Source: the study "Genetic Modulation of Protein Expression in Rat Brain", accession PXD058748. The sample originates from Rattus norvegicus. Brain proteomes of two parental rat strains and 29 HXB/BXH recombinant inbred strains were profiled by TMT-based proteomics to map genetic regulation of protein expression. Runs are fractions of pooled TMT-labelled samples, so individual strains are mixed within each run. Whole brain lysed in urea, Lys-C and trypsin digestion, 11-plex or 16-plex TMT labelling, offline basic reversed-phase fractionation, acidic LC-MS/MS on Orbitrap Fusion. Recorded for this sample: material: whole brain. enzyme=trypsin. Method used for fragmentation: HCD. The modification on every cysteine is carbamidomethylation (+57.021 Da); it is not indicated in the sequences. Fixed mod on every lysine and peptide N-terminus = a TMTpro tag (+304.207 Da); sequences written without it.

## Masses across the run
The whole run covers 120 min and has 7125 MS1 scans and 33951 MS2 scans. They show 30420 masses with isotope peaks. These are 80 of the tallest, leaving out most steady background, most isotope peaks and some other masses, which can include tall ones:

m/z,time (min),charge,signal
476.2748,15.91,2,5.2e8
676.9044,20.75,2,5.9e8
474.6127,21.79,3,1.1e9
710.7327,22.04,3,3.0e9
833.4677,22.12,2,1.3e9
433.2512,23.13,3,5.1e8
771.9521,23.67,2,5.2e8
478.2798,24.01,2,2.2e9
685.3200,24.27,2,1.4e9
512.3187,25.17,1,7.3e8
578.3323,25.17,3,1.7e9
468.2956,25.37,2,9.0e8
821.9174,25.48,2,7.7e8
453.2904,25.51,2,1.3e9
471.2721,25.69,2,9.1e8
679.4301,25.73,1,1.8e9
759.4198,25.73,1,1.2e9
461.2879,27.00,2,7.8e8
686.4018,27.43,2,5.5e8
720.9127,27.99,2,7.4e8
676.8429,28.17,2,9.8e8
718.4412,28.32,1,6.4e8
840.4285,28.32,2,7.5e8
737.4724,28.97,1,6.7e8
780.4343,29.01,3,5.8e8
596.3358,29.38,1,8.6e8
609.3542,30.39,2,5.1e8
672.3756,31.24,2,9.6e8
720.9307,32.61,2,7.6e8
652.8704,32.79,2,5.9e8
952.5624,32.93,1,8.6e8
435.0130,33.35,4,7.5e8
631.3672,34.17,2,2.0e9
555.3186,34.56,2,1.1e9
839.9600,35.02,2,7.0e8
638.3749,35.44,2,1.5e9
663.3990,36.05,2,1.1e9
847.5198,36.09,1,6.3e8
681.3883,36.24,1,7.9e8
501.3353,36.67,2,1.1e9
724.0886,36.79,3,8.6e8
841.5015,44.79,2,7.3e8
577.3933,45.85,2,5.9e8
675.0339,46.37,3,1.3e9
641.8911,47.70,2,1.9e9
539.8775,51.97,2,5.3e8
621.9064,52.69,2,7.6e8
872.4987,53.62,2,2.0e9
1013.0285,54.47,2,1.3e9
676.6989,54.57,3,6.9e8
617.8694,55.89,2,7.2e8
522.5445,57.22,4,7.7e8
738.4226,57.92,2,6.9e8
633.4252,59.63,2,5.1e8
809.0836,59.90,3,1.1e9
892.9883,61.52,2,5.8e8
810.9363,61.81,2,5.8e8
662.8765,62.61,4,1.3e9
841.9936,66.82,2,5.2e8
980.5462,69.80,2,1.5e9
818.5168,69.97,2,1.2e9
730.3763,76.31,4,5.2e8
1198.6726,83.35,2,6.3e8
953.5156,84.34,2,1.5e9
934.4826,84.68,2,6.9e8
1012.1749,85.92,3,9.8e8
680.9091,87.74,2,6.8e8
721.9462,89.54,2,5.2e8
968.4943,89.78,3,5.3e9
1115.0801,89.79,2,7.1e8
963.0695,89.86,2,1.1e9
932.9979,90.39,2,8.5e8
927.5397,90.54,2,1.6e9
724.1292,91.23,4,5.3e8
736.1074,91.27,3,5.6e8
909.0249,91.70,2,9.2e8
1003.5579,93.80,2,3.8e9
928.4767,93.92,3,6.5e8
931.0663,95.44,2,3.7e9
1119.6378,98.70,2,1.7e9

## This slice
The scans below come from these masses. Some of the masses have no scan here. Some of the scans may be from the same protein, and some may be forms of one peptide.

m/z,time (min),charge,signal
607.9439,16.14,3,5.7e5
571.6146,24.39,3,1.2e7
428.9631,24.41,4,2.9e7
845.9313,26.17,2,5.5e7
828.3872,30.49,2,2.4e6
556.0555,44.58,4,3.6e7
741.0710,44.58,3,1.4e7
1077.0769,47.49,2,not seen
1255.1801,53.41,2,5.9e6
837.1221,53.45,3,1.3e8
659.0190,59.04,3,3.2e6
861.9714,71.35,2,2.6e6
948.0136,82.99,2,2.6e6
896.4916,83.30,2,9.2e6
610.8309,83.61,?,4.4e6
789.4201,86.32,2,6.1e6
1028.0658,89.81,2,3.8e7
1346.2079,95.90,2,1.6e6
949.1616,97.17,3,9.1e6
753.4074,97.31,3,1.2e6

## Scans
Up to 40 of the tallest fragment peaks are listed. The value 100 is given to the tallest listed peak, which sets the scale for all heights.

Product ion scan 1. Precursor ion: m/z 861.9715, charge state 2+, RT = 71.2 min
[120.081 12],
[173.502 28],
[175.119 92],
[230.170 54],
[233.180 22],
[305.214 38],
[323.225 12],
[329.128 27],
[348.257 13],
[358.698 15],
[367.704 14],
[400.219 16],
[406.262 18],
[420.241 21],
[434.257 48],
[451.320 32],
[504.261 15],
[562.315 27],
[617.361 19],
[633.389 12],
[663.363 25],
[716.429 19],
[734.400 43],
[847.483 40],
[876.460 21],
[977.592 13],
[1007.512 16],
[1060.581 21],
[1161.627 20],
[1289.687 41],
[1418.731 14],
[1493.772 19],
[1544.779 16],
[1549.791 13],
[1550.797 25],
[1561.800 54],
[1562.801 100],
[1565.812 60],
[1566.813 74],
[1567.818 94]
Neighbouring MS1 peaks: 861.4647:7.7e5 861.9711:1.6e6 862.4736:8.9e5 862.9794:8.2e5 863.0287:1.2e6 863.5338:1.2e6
Sequence: EQTALCVSILER
Posterior probability: 99%
Assignments:
- 175.119: y1
- 305.214: whole tag
- 400.219: y3-17
- 406.262: a1
- 434.257: b1
- 562.315: b2
- 617.361: y5
- 663.363: b3
- 716.429: y6
- 734.400: b4
- 847.483: b5
- 876.460: y7
- 1007.512: b6
- 1060.581: y9
- 1161.627: y10
- 1289.687: y11

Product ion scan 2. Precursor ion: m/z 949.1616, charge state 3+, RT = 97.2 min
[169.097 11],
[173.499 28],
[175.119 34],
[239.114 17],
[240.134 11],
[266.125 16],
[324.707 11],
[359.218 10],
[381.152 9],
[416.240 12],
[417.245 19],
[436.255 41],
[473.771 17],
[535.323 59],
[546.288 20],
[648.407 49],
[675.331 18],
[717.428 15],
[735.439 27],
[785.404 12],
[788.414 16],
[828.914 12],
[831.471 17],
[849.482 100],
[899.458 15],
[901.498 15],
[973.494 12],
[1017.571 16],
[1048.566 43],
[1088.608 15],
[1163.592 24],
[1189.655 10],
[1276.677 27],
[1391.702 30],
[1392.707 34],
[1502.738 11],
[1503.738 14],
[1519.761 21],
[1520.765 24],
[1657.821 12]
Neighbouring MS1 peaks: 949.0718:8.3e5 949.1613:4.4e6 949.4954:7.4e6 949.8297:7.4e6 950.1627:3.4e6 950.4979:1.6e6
Sequence: MVISNPAATHQDIDFLIEEIER
Posterior probability: 99%
Assignments:
- 169.097: internal PA
- 175.119: y1
- 239.114: internal TH
- 240.134: internal PAA
- 266.125: internal HQ
- 381.152: internal HQD
- 417.245: y3
- 436.255: b1
- 535.323: b2
- 546.288: y4
- 648.407: b3
- 675.331: y5
- 717.428: b4-18
- 735.439: b4
- 785.404: b12(2+)
- 788.414: y6
- 828.914: y13(2+)
- 831.471: b5-18
- 849.482: b5
- 899.458: b14(2+)
- 901.498: y7
- 1017.571: b7
- 1048.566: y8
- 1088.608: b8
- 1163.592: y9
- 1189.655: b9
- 1276.677: y10
- 1391.702: y11
- 1392.707: y11 M+1
- 1502.738: y12-17
- 1503.738: y12-17 M+1
- 1519.761: y12
- 1520.765: y12 M+1

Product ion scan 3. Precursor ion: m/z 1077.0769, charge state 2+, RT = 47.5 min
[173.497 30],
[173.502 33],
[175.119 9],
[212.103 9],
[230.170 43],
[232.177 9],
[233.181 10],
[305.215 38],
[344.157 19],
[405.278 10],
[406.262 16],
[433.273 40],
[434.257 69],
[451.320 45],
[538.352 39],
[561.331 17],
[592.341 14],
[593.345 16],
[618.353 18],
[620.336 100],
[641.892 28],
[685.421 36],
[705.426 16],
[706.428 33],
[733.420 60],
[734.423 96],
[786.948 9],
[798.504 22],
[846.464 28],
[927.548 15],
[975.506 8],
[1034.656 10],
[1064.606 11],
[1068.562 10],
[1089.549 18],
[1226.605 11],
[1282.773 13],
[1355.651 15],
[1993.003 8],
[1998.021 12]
Sequence: QQGLDENHELFSK
Posterior probability: 99%
Assignments:
- 305.215: whole tag
- 405.278: a1
- 433.273: b1
- 451.320: y1
- 538.352: y2
- 561.331: b2
- 618.353: b3
- 685.421: y3
- 798.504: y4
- 846.464: b5
- 927.548: y5
- 975.506: b6
- 1064.606: y6
- 1068.562: precursor-17(2+)
- 1089.549: b7
- 1226.605: b8
- 1355.651: b9

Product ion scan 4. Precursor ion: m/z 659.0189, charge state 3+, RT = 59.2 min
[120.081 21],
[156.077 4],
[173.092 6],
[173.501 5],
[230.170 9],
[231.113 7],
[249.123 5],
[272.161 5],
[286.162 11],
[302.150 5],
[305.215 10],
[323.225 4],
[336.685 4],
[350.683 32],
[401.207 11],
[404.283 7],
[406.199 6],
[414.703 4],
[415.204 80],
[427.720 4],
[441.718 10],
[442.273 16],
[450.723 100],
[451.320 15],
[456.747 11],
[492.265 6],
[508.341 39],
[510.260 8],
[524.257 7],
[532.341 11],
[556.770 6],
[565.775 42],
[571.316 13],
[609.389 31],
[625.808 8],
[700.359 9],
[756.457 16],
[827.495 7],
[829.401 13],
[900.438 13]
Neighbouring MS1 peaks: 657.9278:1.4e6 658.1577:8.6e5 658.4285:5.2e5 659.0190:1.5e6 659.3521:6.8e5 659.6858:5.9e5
Sequence: HEEEAFTAFTGK
Posterior probability: 99%
Assignments:
- 120.081: Imm-F
- 173.092: internal TA
- 231.113: internal FT-18
- 249.123: internal FT
- 286.162: b2(2+)
- 305.215: whole tag
- 350.683: b3(2+)
- 406.199: b4-18(2+)
- 415.204: b4(2+)
- 441.718: b5-18(2+)
- 442.273: b1
- 450.723: b5(2+)
- 451.320: y1
- 508.341: y2
- 524.257: b6(2+)
- 565.775: b7-18(2+)
- 571.316: b2
- 609.389: y3
- 700.359: b3
- 756.457: y4
- 827.495: y5
- 829.401: b4
- 900.438: b5

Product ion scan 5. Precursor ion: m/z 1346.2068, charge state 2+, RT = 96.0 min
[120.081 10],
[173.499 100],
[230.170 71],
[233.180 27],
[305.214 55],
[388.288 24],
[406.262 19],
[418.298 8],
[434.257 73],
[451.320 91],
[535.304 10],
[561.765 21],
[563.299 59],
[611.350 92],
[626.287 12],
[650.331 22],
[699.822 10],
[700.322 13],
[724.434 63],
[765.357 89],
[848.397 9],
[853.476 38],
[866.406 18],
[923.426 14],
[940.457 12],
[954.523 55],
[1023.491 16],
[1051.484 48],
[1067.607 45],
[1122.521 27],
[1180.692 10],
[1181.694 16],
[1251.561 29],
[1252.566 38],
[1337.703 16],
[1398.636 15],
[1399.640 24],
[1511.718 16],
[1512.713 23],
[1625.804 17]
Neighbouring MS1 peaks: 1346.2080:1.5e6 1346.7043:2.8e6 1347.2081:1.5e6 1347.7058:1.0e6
Sequence: EESDTGQAEFLLLTELCK
Posterior probability: 99%
Assignments:
- 120.081: Imm-F
- 305.214: whole tag
- 406.262: a1
- 434.257: b1
- 451.320: y1
- 535.304: a2
- 563.299: b2
- 611.350: y2
- 650.331: b3
- 724.434: y3
- 765.357: b4
- 848.397: b5-18
- 853.476: y4
- 866.406: b5
- 923.426: b6
- 954.523: y5
- 1023.491: a7
- 1051.484: b7
- 1067.607: y6
- 1122.521: b8
- 1180.692: y7
- 1251.561: b9
- 1252.566: b9 M+1
- 1337.703: precursor-17(2+)
- 1398.636: b10
- 1399.640: b10 M+1
- 1511.718: b11
- 1512.713: b11 M+1

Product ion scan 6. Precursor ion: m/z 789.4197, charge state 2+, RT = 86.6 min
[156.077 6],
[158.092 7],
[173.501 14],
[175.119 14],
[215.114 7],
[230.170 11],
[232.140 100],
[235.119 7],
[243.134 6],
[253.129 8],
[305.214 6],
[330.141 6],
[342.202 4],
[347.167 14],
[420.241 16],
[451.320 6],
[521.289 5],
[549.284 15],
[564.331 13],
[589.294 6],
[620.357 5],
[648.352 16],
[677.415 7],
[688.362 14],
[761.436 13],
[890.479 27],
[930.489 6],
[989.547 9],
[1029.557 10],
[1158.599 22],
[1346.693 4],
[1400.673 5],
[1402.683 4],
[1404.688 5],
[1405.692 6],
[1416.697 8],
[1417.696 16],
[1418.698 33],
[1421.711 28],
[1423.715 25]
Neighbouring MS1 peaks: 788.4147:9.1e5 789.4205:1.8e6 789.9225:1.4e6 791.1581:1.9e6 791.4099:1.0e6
Sequence: DEVLEVLEDGR
Posterior probability: 99%
Assignments:
- 158.092: y1-17
- 175.119: y1
- 215.114: y2-17
- 232.140: y2
- 243.134: internal LE
- 305.214: whole tag
- 330.141: y3-17
- 342.202: internal EVL
- 347.167: y3
- 420.241: b1
- 521.289: a2
- 549.284: b2
- 589.294: y5
- 620.357: a3
- 648.352: b3
- 688.362: y6
- 761.436: b4
- 890.479: b5
- 930.489: y8
- 989.547: b6
- 1029.557: y9
- 1158.599: y10
- 1346.693: b9

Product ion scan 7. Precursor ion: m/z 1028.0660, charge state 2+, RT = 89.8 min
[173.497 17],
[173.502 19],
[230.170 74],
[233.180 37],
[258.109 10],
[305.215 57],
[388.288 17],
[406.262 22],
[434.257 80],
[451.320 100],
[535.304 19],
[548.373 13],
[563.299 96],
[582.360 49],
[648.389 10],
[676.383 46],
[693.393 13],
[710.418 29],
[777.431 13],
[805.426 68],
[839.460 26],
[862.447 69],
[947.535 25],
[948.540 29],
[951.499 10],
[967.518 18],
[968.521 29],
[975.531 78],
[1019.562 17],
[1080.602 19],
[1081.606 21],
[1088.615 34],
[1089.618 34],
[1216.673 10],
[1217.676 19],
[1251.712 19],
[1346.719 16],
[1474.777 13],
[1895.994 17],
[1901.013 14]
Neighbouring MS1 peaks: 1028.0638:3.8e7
Sequence: EELEGLIQEQMK
Posterior probability: 99%
Assignments:
- 258.109: internal QE
- 305.215: whole tag
- 406.262: a1
- 434.257: b1
- 451.320: y1
- 535.304: a2
- 563.299: b2
- 582.360: y2
- 648.389: a3
- 676.383: b3
- 693.393: y3-17
- 710.418: y3
- 777.431: a4
- 805.426: b4
- 839.460: y4
- 862.447: b5
- 947.535: a6
- 948.540: a6 M+1
- 967.518: y5
- 975.531: b6
- 1019.562: precursor-17(2+)
- 1080.602: y6
- 1081.606: y6 M+1
- 1088.615: b7
- 1089.618: b7 M+1
- 1216.673: b8

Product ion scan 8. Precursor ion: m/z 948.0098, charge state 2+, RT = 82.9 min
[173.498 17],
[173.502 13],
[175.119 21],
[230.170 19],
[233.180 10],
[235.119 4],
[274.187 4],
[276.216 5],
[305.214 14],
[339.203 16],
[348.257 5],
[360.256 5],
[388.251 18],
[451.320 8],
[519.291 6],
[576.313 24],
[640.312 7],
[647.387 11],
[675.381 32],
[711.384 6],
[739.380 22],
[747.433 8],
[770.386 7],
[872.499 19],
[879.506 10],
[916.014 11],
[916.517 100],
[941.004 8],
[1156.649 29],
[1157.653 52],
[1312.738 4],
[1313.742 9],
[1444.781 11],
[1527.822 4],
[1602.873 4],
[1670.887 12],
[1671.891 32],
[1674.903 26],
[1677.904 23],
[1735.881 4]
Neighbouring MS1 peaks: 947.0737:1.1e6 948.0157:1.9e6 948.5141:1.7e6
Sequence: M[Oxidation]MGVPLQCSALLVR
Posterior probability: 65%
Other contenders: MM[Oxidation]GVPLQCSALLVR (prob. 25%)
The fragments leave the site open.
Assignments for the leading candidate:
- 175.119: y1
- 274.187: y2
- 305.214: whole tag
- 519.291: b2-64
- 576.313: b3-64
- 640.312: b3
- 675.381: b4-64
- 711.384: a4
- 739.380: b4
- 916.014: precursor-64(2+)
- 1156.649: y10
- 1312.738: y12

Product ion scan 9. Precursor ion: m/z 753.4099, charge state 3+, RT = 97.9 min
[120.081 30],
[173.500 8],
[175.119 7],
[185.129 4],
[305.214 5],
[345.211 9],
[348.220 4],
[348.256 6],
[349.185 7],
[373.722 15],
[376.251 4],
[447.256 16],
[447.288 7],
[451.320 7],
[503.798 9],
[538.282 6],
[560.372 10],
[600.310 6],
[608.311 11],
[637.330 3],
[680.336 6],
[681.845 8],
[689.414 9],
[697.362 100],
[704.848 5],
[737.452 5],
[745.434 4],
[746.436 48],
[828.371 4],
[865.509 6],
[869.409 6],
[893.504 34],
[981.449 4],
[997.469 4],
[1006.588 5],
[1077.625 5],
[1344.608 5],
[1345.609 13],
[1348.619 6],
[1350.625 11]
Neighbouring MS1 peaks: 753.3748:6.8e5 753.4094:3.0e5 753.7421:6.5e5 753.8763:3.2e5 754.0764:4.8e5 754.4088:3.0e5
Sequence: AALEGFLAALQGDPPQAER
Posterior probability: 99%
Assignments:
- 120.081: Imm-F
- 175.119: y1
- 185.129: internal AL
- 305.214: whole tag
- 348.256: a1
- 349.185: y6(2+)
- 376.251: b1
- 447.288: b2
- 560.372: b3
- 600.310: y5
- 680.336: y6-17
- 689.414: b4
- 697.362: y6
- 746.436: b5
- 865.509: a6
- 869.409: y8
- 893.504: b6
- 997.469: y9
- 1006.588: b7
- 1077.625: b8

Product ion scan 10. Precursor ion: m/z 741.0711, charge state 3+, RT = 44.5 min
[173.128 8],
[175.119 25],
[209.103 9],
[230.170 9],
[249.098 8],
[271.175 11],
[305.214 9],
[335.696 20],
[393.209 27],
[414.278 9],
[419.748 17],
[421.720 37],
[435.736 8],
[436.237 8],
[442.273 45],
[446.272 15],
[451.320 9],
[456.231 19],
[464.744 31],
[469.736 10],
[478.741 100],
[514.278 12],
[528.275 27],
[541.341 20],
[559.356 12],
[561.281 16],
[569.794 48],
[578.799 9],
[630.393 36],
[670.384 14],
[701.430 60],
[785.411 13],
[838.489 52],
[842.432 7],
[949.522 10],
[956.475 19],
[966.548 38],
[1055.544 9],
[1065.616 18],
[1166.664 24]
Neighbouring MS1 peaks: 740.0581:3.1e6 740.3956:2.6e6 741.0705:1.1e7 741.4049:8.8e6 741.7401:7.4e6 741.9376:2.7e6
Sequence: HVEDGNVTVQHAALSALR
Posterior probability: 99%
Assignments:
- 175.119: y1
- 209.103: internal HA
- 271.175: b2(2+)
- 305.214: whole tag
- 335.696: b3(2+)
- 393.209: b4(2+)
- 414.278: a1
- 419.748: y8(2+)
- 421.720: b5(2+)
- 442.273: b1
- 446.272: y4
- 469.736: b6-18(2+)
- 478.741: b6(2+)
- 528.275: b7(2+)
- 541.341: b2
- 559.356: y5
- 569.794: b8-18(2+)
- 578.799: b8(2+)
- 630.393: y6
- 670.384: b3
- 701.430: y7
- 785.411: b4
- 838.489: y8
- 842.432: b5
- 949.522: y9-17
- 956.475: b6
- 966.548: y9
- 1055.544: b7
- 1065.616: y10
- 1166.664: y11

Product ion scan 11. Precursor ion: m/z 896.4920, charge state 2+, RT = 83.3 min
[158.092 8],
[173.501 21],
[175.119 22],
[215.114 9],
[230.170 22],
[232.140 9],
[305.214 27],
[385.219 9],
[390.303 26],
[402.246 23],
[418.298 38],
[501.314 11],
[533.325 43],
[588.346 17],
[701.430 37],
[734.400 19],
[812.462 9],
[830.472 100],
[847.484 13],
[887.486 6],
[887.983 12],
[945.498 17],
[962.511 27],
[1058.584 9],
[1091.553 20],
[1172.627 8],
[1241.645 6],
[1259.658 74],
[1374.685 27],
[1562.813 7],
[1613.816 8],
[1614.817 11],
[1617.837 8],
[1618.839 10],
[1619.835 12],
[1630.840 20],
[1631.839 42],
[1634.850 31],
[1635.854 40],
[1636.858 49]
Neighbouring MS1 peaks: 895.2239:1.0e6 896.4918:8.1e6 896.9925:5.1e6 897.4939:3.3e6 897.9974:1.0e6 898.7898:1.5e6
Sequence: IDSNLDELSVGLGR
Posterior probability: 99%
Assignments:
- 158.092: y1-17
- 175.119: y1
- 215.114: y2-17
- 232.140: y2
- 305.214: whole tag
- 385.219: y4-17
- 390.303: a1
- 402.246: y4
- 418.298: b1
- 501.314: y5
- 533.325: b2
- 588.346: y6
- 701.430: y7
- 734.400: b4
- 812.462: y8-18
- 830.472: y8
- 847.484: b5
- 887.486: precursor-18(2+)
- 887.983: precursor-17(2+)
- 945.498: y9
- 962.511: b6
- 1058.584: y10
- 1091.553: b7
- 1172.627: y11
- 1241.645: y12-18
- 1259.658: y12
- 1374.685: y13

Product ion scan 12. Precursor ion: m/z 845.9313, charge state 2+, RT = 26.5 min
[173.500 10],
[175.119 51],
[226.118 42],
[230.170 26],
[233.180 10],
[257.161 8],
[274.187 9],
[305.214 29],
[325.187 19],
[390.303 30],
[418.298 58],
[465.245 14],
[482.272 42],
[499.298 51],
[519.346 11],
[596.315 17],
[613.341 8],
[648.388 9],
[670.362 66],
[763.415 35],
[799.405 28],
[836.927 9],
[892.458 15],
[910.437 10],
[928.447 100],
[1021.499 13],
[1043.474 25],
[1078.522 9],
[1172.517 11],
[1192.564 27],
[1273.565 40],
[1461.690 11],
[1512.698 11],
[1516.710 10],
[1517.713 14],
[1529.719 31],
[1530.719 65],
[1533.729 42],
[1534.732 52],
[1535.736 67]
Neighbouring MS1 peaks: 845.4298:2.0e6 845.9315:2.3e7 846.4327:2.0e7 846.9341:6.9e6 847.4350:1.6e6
Sequence: LTEDEEGNPQVR
Posterior probability: 99%
Assignments:
- 175.119: y1
- 226.118: internal PQ
- 257.161: y2-17
- 274.187: y2
- 305.214: whole tag
- 325.187: internal PQV
- 390.303: a1
- 418.298: b1
- 482.272: y4-17
- 499.298: y4
- 519.346: b2
- 596.315: y5-17
- 613.341: y5
- 648.388: b3
- 670.362: y6
- 763.415: b4
- 799.405: y7
- 836.927: precursor-18(2+)
- 892.458: b5
- 910.437: y8-18
- 928.447: y8
- 1021.499: b6
- 1043.474: y9
- 1078.522: b7
- 1172.517: y10
- 1192.564: b8
- 1273.565: y11

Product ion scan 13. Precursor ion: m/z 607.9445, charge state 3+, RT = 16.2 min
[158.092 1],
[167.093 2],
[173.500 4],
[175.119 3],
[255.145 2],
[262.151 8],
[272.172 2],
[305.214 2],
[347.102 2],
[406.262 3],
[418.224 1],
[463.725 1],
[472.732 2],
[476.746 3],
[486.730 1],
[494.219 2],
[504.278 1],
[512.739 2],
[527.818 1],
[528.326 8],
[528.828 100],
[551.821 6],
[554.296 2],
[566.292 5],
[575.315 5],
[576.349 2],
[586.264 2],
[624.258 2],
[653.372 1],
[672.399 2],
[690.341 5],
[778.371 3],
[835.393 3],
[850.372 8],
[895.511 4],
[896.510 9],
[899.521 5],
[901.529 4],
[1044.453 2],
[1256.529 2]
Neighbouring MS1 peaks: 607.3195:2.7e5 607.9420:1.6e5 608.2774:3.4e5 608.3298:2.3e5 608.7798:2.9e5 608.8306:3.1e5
Sequence: TCPDGHCDALESR
Posterior probability: 99%
Assignments:
- 158.092: y1-17
- 175.119: y1
- 262.151: y2
- 305.214: whole tag
- 347.102: internal CDA
- 406.262: b1
- 486.730: b6(2+)
- 494.219: y8(2+)
- 504.278: y4
- 566.292: b2
- 575.315: y5
- 624.258: b8(2+)
- 690.341: y6
- 778.371: b4
- 835.393: b5
- 850.372: y7
- 1044.453: y9
- 1256.529: y11

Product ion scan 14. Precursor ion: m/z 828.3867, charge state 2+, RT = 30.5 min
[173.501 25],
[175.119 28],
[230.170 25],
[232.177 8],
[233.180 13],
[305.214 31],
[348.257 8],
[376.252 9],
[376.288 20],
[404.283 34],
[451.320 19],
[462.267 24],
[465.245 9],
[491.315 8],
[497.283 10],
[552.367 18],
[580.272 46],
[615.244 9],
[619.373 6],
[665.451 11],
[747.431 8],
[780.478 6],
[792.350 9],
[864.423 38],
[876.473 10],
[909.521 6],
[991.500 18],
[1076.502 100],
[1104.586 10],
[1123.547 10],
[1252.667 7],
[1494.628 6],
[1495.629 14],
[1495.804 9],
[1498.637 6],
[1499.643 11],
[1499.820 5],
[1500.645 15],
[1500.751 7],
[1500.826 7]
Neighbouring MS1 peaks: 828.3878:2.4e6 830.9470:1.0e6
Sequence: CDPDCLEVSTR
Posterior probability: 99%
Assignments:
- 175.119: y1
- 305.214: whole tag
- 462.267: y4
- 465.245: b1
- 580.272: b2
- 615.244: internal PDCLE
- 792.350: b4
- 864.423: y7
- 1076.502: y9
Looks chimeric with: VSQQEDITK (2+), giving y1 451.320, b2 491.315, y2 552.367, b3 619.373, y3 665.451, b4 747.431, y4 780.478, b5 876.473, y5 909.521, b6 991.500, b7 1104.586, y8 1252.667

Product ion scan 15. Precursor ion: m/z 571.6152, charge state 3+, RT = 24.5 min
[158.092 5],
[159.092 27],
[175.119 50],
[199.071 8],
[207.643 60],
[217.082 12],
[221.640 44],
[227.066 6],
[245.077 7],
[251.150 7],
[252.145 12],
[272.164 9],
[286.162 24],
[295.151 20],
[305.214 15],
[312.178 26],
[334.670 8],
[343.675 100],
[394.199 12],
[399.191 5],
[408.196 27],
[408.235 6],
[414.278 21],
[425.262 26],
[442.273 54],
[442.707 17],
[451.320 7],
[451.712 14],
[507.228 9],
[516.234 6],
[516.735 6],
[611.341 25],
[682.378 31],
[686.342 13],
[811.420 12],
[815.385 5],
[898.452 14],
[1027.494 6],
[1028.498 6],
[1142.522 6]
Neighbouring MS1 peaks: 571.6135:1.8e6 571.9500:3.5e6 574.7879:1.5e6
Sequence: HEDESEAWLHR
Posterior probability: 99%
Assignments:
- 158.092: y1-17
- 159.092: Imm-W
- 175.119: y1
- 199.071: internal ES-18
- 217.082: internal ES
- 221.640: b1(2+)
- 227.066: internal ED-18
- 245.077: internal ED
- 251.150: internal LH
- 286.162: b2(2+)
- 295.151: y2-17
- 305.214: whole tag
- 312.178: y2
- 334.670: b3-18(2+)
- 343.675: b3(2+)
- 399.191: b4-18(2+)
- 408.196: b4(2+)
- 408.235: y3-17
- 414.278: a1
- 425.262: y3
- 442.273: b1
- 442.707: b5-18(2+)
- 451.712: b5(2+)
- 507.228: b6-18(2+)
- 516.234: b6(2+)
- 516.735: b6(2+) M+1
- 611.341: y4
- 682.378: y5
- 686.342: b3
- 811.420: y6
- 815.385: b4
- 898.452: y7
- 1027.494: y8
- 1028.498: y8 M+1
- 1142.522: y9

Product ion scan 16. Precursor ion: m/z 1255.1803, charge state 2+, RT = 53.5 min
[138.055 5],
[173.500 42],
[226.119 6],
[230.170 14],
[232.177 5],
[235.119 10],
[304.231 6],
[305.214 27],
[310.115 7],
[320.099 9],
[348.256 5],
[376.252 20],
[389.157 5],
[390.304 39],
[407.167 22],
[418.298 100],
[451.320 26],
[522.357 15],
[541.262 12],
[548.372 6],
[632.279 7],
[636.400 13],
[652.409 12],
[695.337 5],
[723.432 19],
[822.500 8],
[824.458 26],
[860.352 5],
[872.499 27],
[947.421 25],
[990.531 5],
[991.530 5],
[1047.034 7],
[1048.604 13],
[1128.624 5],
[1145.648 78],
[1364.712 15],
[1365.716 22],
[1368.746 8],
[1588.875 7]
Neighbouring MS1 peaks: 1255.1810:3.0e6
Sequence: IPHGDPQSLDPPEVSNAK
Posterior probability: 99%
Assignments:
- 226.119: internal PQ
- 235.119: internal PH
- 305.214: whole tag
- 310.115: internal HGD
- 390.304: a1
- 407.167: internal PHGD
- 418.298: b1
- 451.320: y1
- 522.357: y2
- 541.262: internal PQSLD
- 632.279: internal PHGDPQ
- 636.400: y3
- 652.409: b3
- 723.432: y4
- 822.500: y5
- 824.458: b5
- 1048.604: y7
- 1128.624: y8-17
- 1145.648: y8
- 1364.712: b10
- 1365.716: b10 M+1

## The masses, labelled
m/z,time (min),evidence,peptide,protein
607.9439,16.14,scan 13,TCPDGHCDALESR,Ret
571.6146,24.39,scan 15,HEDESEAWLHR,Dpp6
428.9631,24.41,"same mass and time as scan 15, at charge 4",HEDESEAWLHR,Dpp6
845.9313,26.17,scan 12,LTEDEEGNPQVR,Pdhx
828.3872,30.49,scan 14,CDPDCLEVSTR,Ret
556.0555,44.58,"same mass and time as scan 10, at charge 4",HVEDGNVTVQHAALSALR,Rap1gds1
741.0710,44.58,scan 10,HVEDGNVTVQHAALSALR,Rap1gds1
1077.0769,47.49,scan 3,QQGLDENHELFSK,Add3
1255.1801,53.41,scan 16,IPHGDPQSLDPPEVSNAK,Dpp6
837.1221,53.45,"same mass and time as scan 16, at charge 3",IPHGDPQSLDPPEVSNAK,Dpp6
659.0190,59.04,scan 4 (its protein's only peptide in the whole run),HEEEAFTAFTGK,Mrps34 (rests on one peptide)
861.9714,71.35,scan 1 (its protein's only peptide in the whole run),EQTALCVSILER,Psmd5 (rests on one peptide)
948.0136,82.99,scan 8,M[Oxidation]MGVPLQCSALLVR (site uncertain),Gad2
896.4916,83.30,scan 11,IDSNLDELSVGLGR,Snap29
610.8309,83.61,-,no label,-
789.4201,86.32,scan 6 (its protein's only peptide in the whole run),DEVLEVLEDGR,Epidermal growth factor receptor kinase substrate 8-like protein 2 (A6HXU8) (rests on one peptide)
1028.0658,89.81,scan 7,EELEGLIQEQMK,Add2
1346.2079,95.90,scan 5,EESDTGQAEFLLLTELCK,Gak
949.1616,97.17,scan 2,MVISNPAATHQDIDFLIEEIER,Gad2
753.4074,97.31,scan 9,AALEGFLAALQGDPPQAER,Aplp1

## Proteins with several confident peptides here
- Scans 2 and 8: 2 peptides of Glutamate decarboxylase 2 (Gad2, Q05683). These scans cover residues 397-410 and 559-580 of its 585 residues.
- Scans 13 and 14: 2 peptides of Proto-oncogene tyrosine-protein kinase receptor Ret (Ret, G3V9H8). These scans cover residues 216-226 and 565-577 of its 1115 residues.
- Scans 15 and 16: 2 peptides of A-type potassium channel modulatory protein DPP6 (Dpp6, P46101). These scans cover residues 218-235 and 416-426 of its 859 residues.